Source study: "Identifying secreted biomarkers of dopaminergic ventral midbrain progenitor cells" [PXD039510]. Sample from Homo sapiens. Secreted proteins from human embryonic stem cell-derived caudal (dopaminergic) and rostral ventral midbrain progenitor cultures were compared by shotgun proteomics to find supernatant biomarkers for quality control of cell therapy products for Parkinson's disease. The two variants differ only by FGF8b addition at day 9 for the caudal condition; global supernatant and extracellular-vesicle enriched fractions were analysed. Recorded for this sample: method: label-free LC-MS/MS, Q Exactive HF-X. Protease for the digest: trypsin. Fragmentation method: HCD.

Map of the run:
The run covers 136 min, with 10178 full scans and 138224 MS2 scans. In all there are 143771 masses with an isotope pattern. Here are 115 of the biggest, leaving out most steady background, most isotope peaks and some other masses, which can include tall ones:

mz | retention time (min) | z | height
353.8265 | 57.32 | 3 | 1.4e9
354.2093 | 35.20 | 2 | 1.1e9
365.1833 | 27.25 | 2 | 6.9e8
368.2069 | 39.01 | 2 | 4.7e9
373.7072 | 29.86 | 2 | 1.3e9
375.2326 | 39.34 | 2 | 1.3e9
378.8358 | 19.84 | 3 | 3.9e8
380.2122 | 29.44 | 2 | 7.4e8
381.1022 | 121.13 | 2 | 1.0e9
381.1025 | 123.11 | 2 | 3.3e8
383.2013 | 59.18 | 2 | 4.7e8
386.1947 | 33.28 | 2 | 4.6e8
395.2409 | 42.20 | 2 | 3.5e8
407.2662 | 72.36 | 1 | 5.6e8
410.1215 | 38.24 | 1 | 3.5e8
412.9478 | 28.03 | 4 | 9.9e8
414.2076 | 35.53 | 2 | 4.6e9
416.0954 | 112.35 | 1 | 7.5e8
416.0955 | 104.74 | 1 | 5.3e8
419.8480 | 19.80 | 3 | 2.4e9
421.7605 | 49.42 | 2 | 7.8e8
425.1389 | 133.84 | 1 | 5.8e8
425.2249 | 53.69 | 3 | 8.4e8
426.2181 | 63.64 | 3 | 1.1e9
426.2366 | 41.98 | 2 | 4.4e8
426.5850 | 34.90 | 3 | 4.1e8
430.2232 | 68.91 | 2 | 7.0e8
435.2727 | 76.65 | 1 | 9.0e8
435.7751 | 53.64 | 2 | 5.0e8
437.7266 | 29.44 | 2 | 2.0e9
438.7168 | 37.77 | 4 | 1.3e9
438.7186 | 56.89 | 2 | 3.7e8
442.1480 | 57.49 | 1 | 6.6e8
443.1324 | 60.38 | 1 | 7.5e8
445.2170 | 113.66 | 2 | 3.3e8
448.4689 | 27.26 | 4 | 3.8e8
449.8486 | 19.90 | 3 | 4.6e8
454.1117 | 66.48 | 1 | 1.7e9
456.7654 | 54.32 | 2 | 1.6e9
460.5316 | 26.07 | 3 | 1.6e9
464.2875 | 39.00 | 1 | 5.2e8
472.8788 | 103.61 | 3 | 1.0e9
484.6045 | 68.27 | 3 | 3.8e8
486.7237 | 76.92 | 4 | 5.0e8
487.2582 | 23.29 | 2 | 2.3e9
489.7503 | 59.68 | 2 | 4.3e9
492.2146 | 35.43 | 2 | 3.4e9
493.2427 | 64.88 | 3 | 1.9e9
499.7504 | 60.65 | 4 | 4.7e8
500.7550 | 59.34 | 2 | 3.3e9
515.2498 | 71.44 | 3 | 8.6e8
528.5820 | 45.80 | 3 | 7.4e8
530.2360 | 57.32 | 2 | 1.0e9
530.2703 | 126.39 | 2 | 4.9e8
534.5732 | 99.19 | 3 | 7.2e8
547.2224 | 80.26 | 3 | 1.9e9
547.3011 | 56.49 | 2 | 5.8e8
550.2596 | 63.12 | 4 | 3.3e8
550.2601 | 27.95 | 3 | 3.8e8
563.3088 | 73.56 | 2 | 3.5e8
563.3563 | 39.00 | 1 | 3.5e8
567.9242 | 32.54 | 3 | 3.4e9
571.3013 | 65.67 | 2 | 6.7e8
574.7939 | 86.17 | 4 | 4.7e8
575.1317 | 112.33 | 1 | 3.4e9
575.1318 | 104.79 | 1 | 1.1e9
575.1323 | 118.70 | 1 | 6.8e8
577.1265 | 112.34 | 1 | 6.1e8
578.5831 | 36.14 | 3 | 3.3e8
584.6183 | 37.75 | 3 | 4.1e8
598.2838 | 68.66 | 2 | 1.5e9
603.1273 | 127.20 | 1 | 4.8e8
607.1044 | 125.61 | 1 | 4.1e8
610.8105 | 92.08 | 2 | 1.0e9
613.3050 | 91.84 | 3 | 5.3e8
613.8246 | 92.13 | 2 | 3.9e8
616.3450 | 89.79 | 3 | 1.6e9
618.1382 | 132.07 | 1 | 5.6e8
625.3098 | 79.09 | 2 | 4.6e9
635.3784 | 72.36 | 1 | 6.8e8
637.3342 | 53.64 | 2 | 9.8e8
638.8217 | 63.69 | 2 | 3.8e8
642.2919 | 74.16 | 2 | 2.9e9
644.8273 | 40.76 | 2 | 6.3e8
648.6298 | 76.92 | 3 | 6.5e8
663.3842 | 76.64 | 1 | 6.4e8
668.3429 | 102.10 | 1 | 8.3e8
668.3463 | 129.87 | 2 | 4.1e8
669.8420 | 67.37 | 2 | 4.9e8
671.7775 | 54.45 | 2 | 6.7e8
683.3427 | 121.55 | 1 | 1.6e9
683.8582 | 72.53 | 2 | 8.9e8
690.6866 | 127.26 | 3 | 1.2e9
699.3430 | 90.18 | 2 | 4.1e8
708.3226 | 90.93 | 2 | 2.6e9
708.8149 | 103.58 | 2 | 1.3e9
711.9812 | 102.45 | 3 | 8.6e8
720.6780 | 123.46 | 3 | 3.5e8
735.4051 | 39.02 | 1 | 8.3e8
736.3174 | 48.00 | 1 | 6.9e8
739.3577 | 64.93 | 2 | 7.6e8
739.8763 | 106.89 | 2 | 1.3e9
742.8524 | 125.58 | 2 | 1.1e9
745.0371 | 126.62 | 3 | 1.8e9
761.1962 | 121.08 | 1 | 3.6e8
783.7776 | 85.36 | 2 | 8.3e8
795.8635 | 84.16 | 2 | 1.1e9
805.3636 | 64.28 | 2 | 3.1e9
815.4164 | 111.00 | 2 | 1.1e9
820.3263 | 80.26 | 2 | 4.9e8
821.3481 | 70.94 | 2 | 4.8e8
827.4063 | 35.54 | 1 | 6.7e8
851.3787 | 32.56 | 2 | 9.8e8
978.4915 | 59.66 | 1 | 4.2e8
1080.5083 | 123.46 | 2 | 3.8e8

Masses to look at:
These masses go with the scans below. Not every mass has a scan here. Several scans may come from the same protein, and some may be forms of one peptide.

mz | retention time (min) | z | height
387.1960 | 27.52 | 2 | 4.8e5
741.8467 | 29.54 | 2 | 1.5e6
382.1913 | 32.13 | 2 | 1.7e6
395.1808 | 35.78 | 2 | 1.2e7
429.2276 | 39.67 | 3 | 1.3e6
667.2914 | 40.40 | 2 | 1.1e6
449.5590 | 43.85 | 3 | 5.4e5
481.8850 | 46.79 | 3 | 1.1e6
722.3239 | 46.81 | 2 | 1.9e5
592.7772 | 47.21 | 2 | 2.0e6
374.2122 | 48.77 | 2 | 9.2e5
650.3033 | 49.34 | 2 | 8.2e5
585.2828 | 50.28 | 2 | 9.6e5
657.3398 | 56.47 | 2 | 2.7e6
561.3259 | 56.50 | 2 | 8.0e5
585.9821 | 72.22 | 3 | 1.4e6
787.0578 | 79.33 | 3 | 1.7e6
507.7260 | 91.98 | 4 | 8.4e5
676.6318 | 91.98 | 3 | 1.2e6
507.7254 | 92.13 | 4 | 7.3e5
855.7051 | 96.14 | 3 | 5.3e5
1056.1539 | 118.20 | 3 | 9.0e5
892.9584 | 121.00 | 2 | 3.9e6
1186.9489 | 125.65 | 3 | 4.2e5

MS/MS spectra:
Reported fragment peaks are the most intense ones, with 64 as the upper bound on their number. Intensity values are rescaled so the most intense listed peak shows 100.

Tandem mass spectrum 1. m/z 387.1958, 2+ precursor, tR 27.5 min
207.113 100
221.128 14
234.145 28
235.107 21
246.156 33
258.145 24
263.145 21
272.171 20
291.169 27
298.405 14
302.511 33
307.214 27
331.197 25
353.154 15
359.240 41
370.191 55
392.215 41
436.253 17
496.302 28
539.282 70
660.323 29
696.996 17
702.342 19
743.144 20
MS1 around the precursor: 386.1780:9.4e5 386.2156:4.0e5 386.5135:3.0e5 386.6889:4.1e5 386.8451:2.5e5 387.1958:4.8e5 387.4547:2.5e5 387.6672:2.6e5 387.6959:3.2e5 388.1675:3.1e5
Candidates:
1) AYFTGSK (99%)
Protein: Thioredoxin domain-containing protein 17 (TXNDC17, Q9BRA2)
Identified fragments:
mz,ion
207.113,a2
539.282,y5
392.215,y4
234.145,y2
291.169,y3
235.107,b2
702.342,y6

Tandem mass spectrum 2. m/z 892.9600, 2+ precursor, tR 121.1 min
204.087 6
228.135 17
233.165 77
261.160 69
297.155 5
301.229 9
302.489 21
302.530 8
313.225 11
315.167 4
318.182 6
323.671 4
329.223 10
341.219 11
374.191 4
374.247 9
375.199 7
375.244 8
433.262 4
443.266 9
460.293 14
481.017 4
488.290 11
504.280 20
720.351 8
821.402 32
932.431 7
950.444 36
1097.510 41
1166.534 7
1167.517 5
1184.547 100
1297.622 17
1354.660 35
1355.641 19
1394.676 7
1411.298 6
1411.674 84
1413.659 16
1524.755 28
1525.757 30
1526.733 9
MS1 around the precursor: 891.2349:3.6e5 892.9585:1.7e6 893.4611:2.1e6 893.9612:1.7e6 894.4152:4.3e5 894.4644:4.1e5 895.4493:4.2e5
Candidates:
1) LFIGGLSFETTDESLR (99%)
Protein: Heterogeneous nuclear ribonucleoprotein A1 (HNRNPA1, P09651) (or a close relative)
Identified fragments:
mz,ion
1184.547,y10
1411.674,y13
233.165,a2
261.160,b2
1097.510,y9
950.444,y8
1354.660,y12
821.402,y7
1525.757,y14 iso1
1524.755,y14
504.280,y4
228.135,int. IGG
1297.622,y11
460.293,a5
341.219,int. IGGL
488.290,b5
374.247,b3
720.351,y6
932.431,y8-18
1166.534,y10-18
318.182,int. FIG
1167.517,y10-17
315.167,int. GGLS

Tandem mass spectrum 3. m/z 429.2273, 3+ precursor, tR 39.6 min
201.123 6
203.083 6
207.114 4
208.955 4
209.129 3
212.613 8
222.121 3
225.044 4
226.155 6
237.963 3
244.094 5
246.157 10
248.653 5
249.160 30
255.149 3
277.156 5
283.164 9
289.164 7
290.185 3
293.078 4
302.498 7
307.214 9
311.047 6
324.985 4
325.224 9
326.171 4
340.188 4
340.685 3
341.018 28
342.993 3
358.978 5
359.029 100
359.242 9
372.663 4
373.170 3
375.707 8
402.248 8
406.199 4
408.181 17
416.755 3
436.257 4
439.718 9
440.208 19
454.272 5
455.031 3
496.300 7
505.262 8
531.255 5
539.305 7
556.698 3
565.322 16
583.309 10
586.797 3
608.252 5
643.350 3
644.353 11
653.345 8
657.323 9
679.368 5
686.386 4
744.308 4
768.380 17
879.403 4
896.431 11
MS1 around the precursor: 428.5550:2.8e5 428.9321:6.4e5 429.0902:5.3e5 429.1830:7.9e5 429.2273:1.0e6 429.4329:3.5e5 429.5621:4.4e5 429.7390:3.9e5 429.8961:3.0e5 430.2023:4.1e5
Candidates:
1) LYLQDNHINR (99%)
Protein: Leucine-rich repeat transmembrane protein FLRT3 (FLRT3, Q9NZU0)
Identified fragments:
mz,ion
249.160,a2
440.208,y7-17^2
768.380,y6
896.431,y7
439.718,y7-18^2
402.248,y3
505.262,y8^2
653.345,y5
539.305,y4
289.164,y2
277.156,b2
879.403,y7-17
586.797,y9^2

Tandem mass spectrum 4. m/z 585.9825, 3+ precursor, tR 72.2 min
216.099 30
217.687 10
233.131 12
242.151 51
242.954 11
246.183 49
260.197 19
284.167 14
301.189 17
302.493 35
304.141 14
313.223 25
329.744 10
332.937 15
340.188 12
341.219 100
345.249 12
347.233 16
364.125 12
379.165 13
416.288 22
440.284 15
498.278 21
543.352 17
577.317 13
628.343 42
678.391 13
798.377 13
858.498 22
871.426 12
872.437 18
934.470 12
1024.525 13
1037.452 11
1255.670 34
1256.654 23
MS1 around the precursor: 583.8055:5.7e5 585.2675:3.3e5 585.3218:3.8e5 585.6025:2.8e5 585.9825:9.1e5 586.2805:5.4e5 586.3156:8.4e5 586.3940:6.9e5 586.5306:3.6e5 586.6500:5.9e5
Candidates:
1) TAASGIPYHSEVPVSLK (90%)
Protein: Spectrin beta chain, non-erythrocytic 1 (SPTBN1, Q01082)
Identified fragments:
mz,ion
628.343,y11^2
1255.670,y11
216.099,int. ASG
858.498,y8
498.278,y9^2
260.197,y2
543.352,y5
347.233,y3

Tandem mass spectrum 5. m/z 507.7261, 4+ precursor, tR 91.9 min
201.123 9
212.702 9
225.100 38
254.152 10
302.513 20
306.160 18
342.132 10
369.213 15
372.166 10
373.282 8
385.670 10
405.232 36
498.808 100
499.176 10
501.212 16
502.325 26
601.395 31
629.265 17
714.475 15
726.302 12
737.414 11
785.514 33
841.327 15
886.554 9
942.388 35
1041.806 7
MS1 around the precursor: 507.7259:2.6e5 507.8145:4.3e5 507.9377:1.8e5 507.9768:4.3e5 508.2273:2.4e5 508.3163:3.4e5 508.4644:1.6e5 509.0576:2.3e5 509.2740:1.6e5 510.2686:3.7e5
Candidates:
1) SHFEQWGTLTDC[Cysteinyl]VVMR (85%)
2) anything else (15%)
Protein: Heterogeneous nuclear ribonucleoprotein A1 (HNRNPA1, P09651) (or a close relative)
Identified fragments:
mz,ion
225.100,b2
405.232,y3
942.388,y7
306.160,y2
629.265,b5
501.212,b4
841.327,y6
726.302,y5
372.166,b3

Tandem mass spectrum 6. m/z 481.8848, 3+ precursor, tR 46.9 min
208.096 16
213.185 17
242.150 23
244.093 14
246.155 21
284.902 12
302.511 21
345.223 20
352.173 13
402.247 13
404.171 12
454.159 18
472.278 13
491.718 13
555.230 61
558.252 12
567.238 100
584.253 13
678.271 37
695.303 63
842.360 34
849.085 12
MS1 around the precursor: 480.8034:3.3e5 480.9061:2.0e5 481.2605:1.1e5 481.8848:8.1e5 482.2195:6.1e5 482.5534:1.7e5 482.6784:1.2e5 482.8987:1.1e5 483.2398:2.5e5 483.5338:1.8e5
Candidates:
1) LQDSGTFQC[Cysteinyl]VAR (90%)
Protein: Inactive tyrosine-protein kinase 7 (PTK7, Q13308)
Identified fragments:
mz,ion
567.238,y4
695.303,y5
678.271,y5-17
842.360,y6
242.150,b2
246.155,y2
345.223,y3
244.093,int. QD
491.718,y8-18^2

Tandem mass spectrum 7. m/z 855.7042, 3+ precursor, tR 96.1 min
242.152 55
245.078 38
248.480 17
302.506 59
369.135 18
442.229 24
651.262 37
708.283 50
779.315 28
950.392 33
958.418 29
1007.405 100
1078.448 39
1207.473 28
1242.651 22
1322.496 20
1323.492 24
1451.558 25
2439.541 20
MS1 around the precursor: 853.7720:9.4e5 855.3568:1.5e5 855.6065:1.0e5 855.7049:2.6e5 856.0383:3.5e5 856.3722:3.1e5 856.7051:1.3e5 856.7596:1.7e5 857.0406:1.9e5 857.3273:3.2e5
Candidates:
1) LQEALDAEMLEDEAGGGGAGPGGAC[Cysteinyl]K (40%)
2) anything else (60%)
Protein: Heterogeneous nuclear ribonucleoprotein U-like protein 2 (HNRNPUL2, Q1KMD3), if the peptide is right
Identified fragments:
mz,ion
1007.405,y12
242.152,b2
708.283,y7
1078.448,y13
245.078,int. ED
651.262,y6
950.392,y11
1207.473,y14
779.315,y8
1451.558,y16
442.229,b4
1323.492,y15 iso1
1322.496,y15

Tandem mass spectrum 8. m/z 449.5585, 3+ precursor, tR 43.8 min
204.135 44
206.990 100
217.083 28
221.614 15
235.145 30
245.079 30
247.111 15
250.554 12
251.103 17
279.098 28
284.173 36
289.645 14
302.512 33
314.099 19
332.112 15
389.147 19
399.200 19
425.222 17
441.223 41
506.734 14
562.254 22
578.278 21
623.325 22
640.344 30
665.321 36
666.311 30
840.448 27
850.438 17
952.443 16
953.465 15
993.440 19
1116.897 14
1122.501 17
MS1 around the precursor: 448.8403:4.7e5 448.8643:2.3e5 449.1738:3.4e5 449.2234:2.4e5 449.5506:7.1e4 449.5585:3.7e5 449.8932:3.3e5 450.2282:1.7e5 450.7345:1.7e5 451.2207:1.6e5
Candidates: none found

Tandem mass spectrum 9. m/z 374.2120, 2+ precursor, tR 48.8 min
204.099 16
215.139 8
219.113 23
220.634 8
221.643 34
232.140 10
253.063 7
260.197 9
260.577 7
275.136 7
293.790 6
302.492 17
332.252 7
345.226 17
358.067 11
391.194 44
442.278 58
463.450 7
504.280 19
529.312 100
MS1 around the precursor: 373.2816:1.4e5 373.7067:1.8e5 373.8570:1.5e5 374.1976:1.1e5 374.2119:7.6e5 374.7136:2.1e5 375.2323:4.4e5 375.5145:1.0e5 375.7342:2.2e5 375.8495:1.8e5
Candidates:
1) AFSPLGR (98%)
Protein: Multiple epidermal growth factor-like domains protein 8 (MEGF8, Q7Z7M0)
Identified fragments:
mz,ion
529.312,y5
442.278,y4
221.643,y4^2
219.113,b2
345.226,y3
232.140,y2

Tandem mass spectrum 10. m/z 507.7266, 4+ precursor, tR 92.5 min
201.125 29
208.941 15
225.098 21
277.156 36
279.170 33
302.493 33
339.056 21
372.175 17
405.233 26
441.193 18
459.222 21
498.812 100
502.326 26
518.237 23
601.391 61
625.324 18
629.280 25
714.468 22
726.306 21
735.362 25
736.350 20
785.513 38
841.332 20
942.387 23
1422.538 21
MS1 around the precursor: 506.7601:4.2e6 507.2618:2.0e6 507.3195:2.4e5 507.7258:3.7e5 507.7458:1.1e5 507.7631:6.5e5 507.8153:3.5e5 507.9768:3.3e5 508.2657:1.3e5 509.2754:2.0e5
Candidates:
1) SHFEQWGTLTDC[Cysteinyl]VVMR (40%)
2) anything else (60%)
Protein: Heterogeneous nuclear ribonucleoprotein A1 (HNRNPA1, P09651) (or a close relative), if the peptide is right
Identified fragments:
mz,ion
405.233,y3
629.280,b5
942.387,y7
225.098,b2
726.306,y5
841.332,y6

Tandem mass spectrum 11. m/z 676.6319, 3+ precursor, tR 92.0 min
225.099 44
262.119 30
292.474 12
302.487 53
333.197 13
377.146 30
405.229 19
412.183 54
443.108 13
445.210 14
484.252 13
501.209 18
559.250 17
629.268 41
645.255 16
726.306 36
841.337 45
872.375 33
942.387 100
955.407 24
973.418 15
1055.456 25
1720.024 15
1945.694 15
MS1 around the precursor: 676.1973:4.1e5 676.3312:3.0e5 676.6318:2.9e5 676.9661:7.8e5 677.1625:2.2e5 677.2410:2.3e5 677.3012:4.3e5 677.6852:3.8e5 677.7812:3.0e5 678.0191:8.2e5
Same neutral mass as scan 5, in a different charge state and at about the same time. The peaks in common include that scan's b2, b4, b5, y3, y5, y6 and y7.
Candidates:
1) SHFEQWGTLTDC[Cysteinyl]VVMR (90%)
Protein: Heterogeneous nuclear ribonucleoprotein A1 (HNRNPA1, P09651) (or a close relative)
Identified fragments:
mz,ion
942.387,y7
841.337,y6
225.099,b2
629.268,b5
726.306,y5
872.375,b7
955.407,b8-18
405.229,y3
501.209,b4
973.418,b8

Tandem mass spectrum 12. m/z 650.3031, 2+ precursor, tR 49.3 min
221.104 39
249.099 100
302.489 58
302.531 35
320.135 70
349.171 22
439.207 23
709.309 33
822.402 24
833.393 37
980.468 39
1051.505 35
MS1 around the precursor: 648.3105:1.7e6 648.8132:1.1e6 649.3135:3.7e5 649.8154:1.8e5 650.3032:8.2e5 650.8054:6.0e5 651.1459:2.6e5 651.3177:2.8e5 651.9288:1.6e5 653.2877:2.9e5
Candidates:
1) [Gln->pyro-Glu]-QHAFNQLESDK (99%)
Protein: Polypeptide N-acetylgalactosaminyltransferase 16 (GALNT16, Q8N428)
Identified fragments:
mz,ion
249.099,b2
320.135,b3
980.468,y8
221.104,a2
833.393,y7
1051.505,y9
709.309,b6
349.171,y3

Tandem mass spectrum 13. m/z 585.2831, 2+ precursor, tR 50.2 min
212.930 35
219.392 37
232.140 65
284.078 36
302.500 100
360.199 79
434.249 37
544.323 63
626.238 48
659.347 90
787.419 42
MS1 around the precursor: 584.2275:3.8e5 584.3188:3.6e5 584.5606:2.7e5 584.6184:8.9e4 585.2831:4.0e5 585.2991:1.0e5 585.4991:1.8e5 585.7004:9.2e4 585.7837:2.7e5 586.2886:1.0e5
Candidates:
1) [Gln->pyro-Glu]-QPSSQDALQGR (99%)
Protein: Inactive tyrosine-protein kinase 7 (PTK7, Q13308)
Identified fragments:
mz,ion
659.347,y6
360.199,y3
232.140,y2
544.323,y5
626.238,b6
787.419,y7

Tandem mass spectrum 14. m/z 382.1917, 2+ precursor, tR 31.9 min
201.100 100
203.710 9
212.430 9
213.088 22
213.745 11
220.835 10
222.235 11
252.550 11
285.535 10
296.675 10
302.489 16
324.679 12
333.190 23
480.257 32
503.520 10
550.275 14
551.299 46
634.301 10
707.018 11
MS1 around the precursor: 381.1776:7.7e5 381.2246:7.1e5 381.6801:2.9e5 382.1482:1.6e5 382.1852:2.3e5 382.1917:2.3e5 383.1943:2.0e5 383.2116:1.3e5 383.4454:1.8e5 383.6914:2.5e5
Candidates:
1) DPAFSAR (98%)
Protein: Multiple epidermal growth factor-like domains protein 8 (MEGF8, Q7Z7M0)
Identified fragments:
mz,ion
551.299,y5
480.257,y4
333.190,y3
213.088,b2
324.679,y6^2

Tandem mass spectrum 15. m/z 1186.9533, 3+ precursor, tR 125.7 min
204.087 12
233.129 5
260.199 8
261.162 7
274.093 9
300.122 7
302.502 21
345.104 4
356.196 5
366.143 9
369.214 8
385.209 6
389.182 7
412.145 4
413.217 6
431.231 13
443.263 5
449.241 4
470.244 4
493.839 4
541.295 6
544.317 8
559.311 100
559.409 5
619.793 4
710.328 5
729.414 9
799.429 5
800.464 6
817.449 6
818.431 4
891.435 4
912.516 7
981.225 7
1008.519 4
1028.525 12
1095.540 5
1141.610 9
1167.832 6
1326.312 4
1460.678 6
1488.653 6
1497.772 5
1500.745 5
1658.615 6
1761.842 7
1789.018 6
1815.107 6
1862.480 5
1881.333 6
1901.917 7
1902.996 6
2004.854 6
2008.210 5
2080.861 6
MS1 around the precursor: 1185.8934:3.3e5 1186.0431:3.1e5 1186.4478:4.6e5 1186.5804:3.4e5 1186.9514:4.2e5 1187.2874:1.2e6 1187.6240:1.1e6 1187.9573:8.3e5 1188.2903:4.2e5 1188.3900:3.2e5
Candidates:
1) FLTSIPTGIPEDATTLYLQNNQINNAGIPSDLK (90%)
Protein: Leucine-rich repeat transmembrane protein FLRT3 (FLRT3, Q9NZU0)
Identified fragments:
mz,ion
559.311,y5
431.231,b4-18
1028.525,y10
729.414,y7
1141.610,y11
260.199,y2
544.317,b5-18
369.214,int. IPTG
261.162,b2
912.516,b9-18
300.122,int. PSD
800.464,y8
413.217,int. INNA
541.295,y5-18
817.449,b8
1497.772,y14
356.196,int. LQN
799.429,b8-18
449.241,b4

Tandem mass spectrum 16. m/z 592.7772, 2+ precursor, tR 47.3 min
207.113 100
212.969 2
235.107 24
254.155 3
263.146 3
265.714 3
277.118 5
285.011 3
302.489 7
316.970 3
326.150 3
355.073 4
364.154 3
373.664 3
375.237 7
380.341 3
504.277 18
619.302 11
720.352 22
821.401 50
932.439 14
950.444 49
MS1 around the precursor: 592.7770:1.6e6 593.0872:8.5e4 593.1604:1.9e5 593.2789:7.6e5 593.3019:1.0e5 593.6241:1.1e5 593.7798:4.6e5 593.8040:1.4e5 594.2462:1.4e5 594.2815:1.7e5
Relative to scan 2, this peptide measures about 600.37 Da lighter. The peaks in common include that scan's y4, y6, y7 and y8.
Candidates:
1) SFETTDESLR (99%)
Protein: Heterogeneous nuclear ribonucleoprotein A1 (HNRNPA1, P09651) (or a close relative)
Identified fragments:
mz,ion
207.113,a2
821.401,y7
950.444,y8
235.107,b2
720.352,y6
504.277,y4
932.439,y8-18
619.302,y5
375.237,y3
277.118,int. FE
364.154,b3

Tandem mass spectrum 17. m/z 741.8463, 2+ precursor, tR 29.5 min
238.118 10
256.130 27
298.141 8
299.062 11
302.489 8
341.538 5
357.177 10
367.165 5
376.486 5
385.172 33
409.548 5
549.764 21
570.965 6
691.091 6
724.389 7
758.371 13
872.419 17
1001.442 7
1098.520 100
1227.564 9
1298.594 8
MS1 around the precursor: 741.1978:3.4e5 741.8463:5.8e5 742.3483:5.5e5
Candidates:
1) SPAEPEGGPASEGAAR (90%)
Protein: Macrophage colony-stimulating factor 1 (CSF1, P09603)
Identified fragments:
mz,ion
1098.520,y12
385.172,b4
256.130,b3
549.764,y12^2
872.419,y10
758.371,y8
357.177,a4
238.118,b3-18
1227.564,y13
1298.594,y14
298.141,int. PAE
367.165,b4-18

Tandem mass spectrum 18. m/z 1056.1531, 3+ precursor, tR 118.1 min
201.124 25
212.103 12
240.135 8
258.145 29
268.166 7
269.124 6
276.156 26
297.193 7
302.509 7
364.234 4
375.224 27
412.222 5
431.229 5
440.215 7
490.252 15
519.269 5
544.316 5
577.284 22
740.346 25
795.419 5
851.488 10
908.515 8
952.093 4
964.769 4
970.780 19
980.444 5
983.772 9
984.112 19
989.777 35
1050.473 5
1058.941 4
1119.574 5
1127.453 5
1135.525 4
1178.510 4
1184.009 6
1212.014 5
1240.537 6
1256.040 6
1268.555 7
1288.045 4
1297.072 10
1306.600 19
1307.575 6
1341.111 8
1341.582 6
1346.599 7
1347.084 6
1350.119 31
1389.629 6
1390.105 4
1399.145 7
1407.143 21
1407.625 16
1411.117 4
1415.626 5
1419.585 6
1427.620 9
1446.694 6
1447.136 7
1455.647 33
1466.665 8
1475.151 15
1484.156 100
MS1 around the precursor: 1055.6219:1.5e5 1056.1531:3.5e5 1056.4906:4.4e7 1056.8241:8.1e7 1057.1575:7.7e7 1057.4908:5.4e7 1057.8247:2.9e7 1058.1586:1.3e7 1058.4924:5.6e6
Candidates: unassigned

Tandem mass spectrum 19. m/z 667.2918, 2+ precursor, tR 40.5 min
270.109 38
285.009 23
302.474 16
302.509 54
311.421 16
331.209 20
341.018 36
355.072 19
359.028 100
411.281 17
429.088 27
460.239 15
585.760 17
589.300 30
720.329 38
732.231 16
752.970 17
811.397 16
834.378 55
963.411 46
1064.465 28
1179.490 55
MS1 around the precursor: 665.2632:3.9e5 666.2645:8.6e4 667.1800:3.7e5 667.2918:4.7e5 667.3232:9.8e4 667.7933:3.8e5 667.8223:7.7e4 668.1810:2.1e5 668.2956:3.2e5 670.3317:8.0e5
Candidates:
1) GPDTENMEEVGR (99%)
Protein: Multiple epidermal growth factor-like domains protein 8 (MEGF8, Q7Z7M0)
Identified fragments:
mz,ion
1179.490,y10
834.378,y7
963.411,y8
720.329,y6
270.109,b3
589.300,y5
1064.465,y9
331.209,y3

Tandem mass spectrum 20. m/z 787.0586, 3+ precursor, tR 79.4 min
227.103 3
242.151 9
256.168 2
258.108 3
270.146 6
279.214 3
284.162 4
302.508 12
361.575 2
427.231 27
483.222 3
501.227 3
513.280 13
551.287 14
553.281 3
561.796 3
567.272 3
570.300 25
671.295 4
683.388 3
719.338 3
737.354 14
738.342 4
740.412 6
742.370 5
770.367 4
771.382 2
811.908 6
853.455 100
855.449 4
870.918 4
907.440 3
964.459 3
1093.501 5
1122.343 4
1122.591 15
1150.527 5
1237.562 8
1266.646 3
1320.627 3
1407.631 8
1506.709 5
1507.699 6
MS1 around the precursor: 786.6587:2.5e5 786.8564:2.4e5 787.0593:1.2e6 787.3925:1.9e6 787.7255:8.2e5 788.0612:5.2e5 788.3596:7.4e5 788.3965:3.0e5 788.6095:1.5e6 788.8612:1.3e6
Candidates:
1) GEP[Oxidation]GPP[Oxidation]GLP[Oxidation]GSVGSP[Oxidation]GVP[Oxidation]GIGPP[Oxidation]GAR (35%)
2) anything else (65%)
Protein: Collagen alpha-1(IV) chain (COL4A1, P02462), if the peptide is right
Identified fragments:
mz,ion
853.455,y9
427.231,y9^2
570.300,y6
1122.591,y12
737.354,b8
551.287,int. P[Oxidation]GPP[Oxidation]GL
513.280,y5
1237.562,b14
1407.631,b16
811.908,y18^2
270.146,int. P[Oxidation]GV
1507.699,b17 iso1
740.412,y8
1506.709,b17
1150.527,b13
1093.501,b12
284.162,int. P[Oxidation]GL
1266.646,y14
683.388,y7
719.338,b8-18
553.281,y6-17
258.108,int. P[Oxidation]GS
561.796,y12^2

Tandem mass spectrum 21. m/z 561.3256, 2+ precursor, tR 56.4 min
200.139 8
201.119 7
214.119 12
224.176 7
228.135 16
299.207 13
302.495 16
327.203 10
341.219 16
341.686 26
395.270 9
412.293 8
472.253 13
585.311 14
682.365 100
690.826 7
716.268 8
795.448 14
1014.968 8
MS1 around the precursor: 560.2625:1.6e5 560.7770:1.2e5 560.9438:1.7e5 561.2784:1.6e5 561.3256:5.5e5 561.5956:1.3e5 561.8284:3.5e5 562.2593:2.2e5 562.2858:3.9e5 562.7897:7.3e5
Candidates:
1) VGGLLPPGGGAAR (90%)
Protein: Multiple epidermal growth factor-like domains protein 8 (MEGF8, Q7Z7M0)
Identified fragments:
mz,ion
682.365,y8
341.686,y8^2
228.135,int. GGL
341.219,int. GGLL
585.311,y7
795.448,y9
299.207,a4
214.119,b3
327.203,b4

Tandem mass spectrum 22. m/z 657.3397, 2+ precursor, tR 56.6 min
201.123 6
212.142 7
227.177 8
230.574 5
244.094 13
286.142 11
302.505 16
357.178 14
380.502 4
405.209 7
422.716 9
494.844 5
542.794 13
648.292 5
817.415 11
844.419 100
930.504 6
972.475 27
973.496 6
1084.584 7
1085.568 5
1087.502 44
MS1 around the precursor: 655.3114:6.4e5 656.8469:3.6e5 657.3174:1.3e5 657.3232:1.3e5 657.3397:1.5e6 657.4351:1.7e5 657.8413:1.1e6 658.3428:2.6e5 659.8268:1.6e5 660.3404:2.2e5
Candidates:
1) LLDGAPVQDTER (90%)
Protein: Inactive tyrosine-protein kinase 7 (PTK7, Q13308)
Identified fragments:
mz,ion
844.419,y7
1087.502,y10
972.475,y9
357.178,int. LDGA
244.094,int. QD
286.142,int. LDG
422.716,y7^2
227.177,b2
405.209,y3
648.292,y5

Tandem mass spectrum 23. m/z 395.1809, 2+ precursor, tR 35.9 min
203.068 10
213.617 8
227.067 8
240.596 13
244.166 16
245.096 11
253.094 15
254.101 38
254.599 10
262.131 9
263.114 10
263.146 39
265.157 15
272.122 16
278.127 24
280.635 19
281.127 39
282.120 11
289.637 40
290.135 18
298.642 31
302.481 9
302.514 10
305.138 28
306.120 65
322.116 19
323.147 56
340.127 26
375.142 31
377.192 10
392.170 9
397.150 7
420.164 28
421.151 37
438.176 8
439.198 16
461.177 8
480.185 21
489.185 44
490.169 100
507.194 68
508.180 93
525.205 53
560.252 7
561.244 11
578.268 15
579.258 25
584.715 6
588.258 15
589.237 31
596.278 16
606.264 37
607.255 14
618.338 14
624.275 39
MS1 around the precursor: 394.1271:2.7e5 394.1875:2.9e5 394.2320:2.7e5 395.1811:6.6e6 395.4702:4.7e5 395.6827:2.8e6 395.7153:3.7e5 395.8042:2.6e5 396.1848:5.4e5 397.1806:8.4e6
Candidates:
1) DHSGQVF (95%)
Protein: Thrombospondin-1 (THBS1, P07996)
Identified fragments:
mz,ion
508.180,b5-17
507.194,b5-18
525.205,b5
624.275,b6
254.101,b5-18^2
606.264,b6-18
340.127,b3
322.116,b3-18
596.278,a6
265.157,y2
253.094,b2
607.255,b6-17
282.120,int. HSG
397.150,b4

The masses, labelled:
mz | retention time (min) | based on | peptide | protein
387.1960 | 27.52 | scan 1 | AYFTGSK | TXNDC17
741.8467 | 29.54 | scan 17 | SPAEPEGGPASEGAAR | CSF1
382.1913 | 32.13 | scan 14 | DPAFSAR | MEGF8
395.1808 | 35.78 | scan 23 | DHSGQVF | THBS1
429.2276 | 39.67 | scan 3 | LYLQDNHINR | FLRT3
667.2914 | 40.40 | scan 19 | GPDTENMEEVGR | MEGF8
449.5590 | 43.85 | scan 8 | unknown | -
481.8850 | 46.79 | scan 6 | LQDSGTFQC[Cysteinyl]VAR | PTK7
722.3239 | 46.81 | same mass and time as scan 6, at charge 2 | LQDSGTFQC[Cysteinyl]VAR | PTK7
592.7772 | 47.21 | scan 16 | SFETTDESLR | HNRNPA1 (or a close relative)
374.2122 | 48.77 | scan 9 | AFSPLGR | MEGF8
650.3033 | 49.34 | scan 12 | [Gln->pyro-Glu]-QHAFNQLESDK | GALNT16
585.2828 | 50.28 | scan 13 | [Gln->pyro-Glu]-QPSSQDALQGR | PTK7
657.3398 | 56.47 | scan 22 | LLDGAPVQDTER | PTK7
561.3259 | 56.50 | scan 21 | VGGLLPPGGGAAR | MEGF8
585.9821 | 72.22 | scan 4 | TAASGIPYHSEVPVSLK | SPTBN1
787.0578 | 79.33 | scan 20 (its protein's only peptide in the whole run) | GEP[Oxidation]GPP[Oxidation]GLP[Oxidation]GSVGSP[Oxidation]GVP[Oxidation]GIGPP[Oxidation]GAR (only a guess) | COL4A1, if the peptide is right (rests on one peptide)
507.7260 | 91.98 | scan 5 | SHFEQWGTLTDC[Cysteinyl]VVMR | HNRNPA1 (or a close relative)
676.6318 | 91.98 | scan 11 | SHFEQWGTLTDC[Cysteinyl]VVMR | HNRNPA1 (or a close relative)
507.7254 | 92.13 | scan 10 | SHFEQWGTLTDC[Cysteinyl]VVMR (only a guess) | HNRNPA1 (or a close relative), if the peptide is right
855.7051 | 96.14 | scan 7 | LQEALDAEMLEDEAGGGGAGPGGAC[Cysteinyl]K (only a guess) | HNRNPUL2, if the peptide is right
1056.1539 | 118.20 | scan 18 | unknown | -
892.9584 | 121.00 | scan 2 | LFIGGLSFETTDESLR | HNRNPA1 (or a close relative)
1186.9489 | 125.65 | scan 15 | FLTSIPTGIPEDATTLYLQNNQINNAGIPSDLK | FLRT3

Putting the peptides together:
- Scans 2, 5, 11 and 16: 3 peptides of Heterogeneous nuclear ribonucleoprotein A1 (HNRNPA1, P09651). These scans cover residues 16-47 of its 372 residues. Each could also come from a close relative. Scan 10 may belong here too.
- Scans 3 and 15: 2 peptides of Leucine-rich repeat transmembrane protein FLRT3 (FLRT3, Q9NZU0). These scans cover residues 48-80 and 252-261 of its 649 residues.
- Scans 6, 13 and 22: 3 peptides of Inactive tyrosine-protein kinase 7 (PTK7, Q13308). These scans cover residues 37-47, 66-77 and 93-104 of its 1070 residues.
- Scans 9, 14, 19 and 21: 4 peptides of Multiple epidermal growth factor-like domains protein 8 (MEGF8, Q7Z7M0). These scans cover residues 222-228, 309-315, 760-771 and 1282-1294 of its 2845 residues.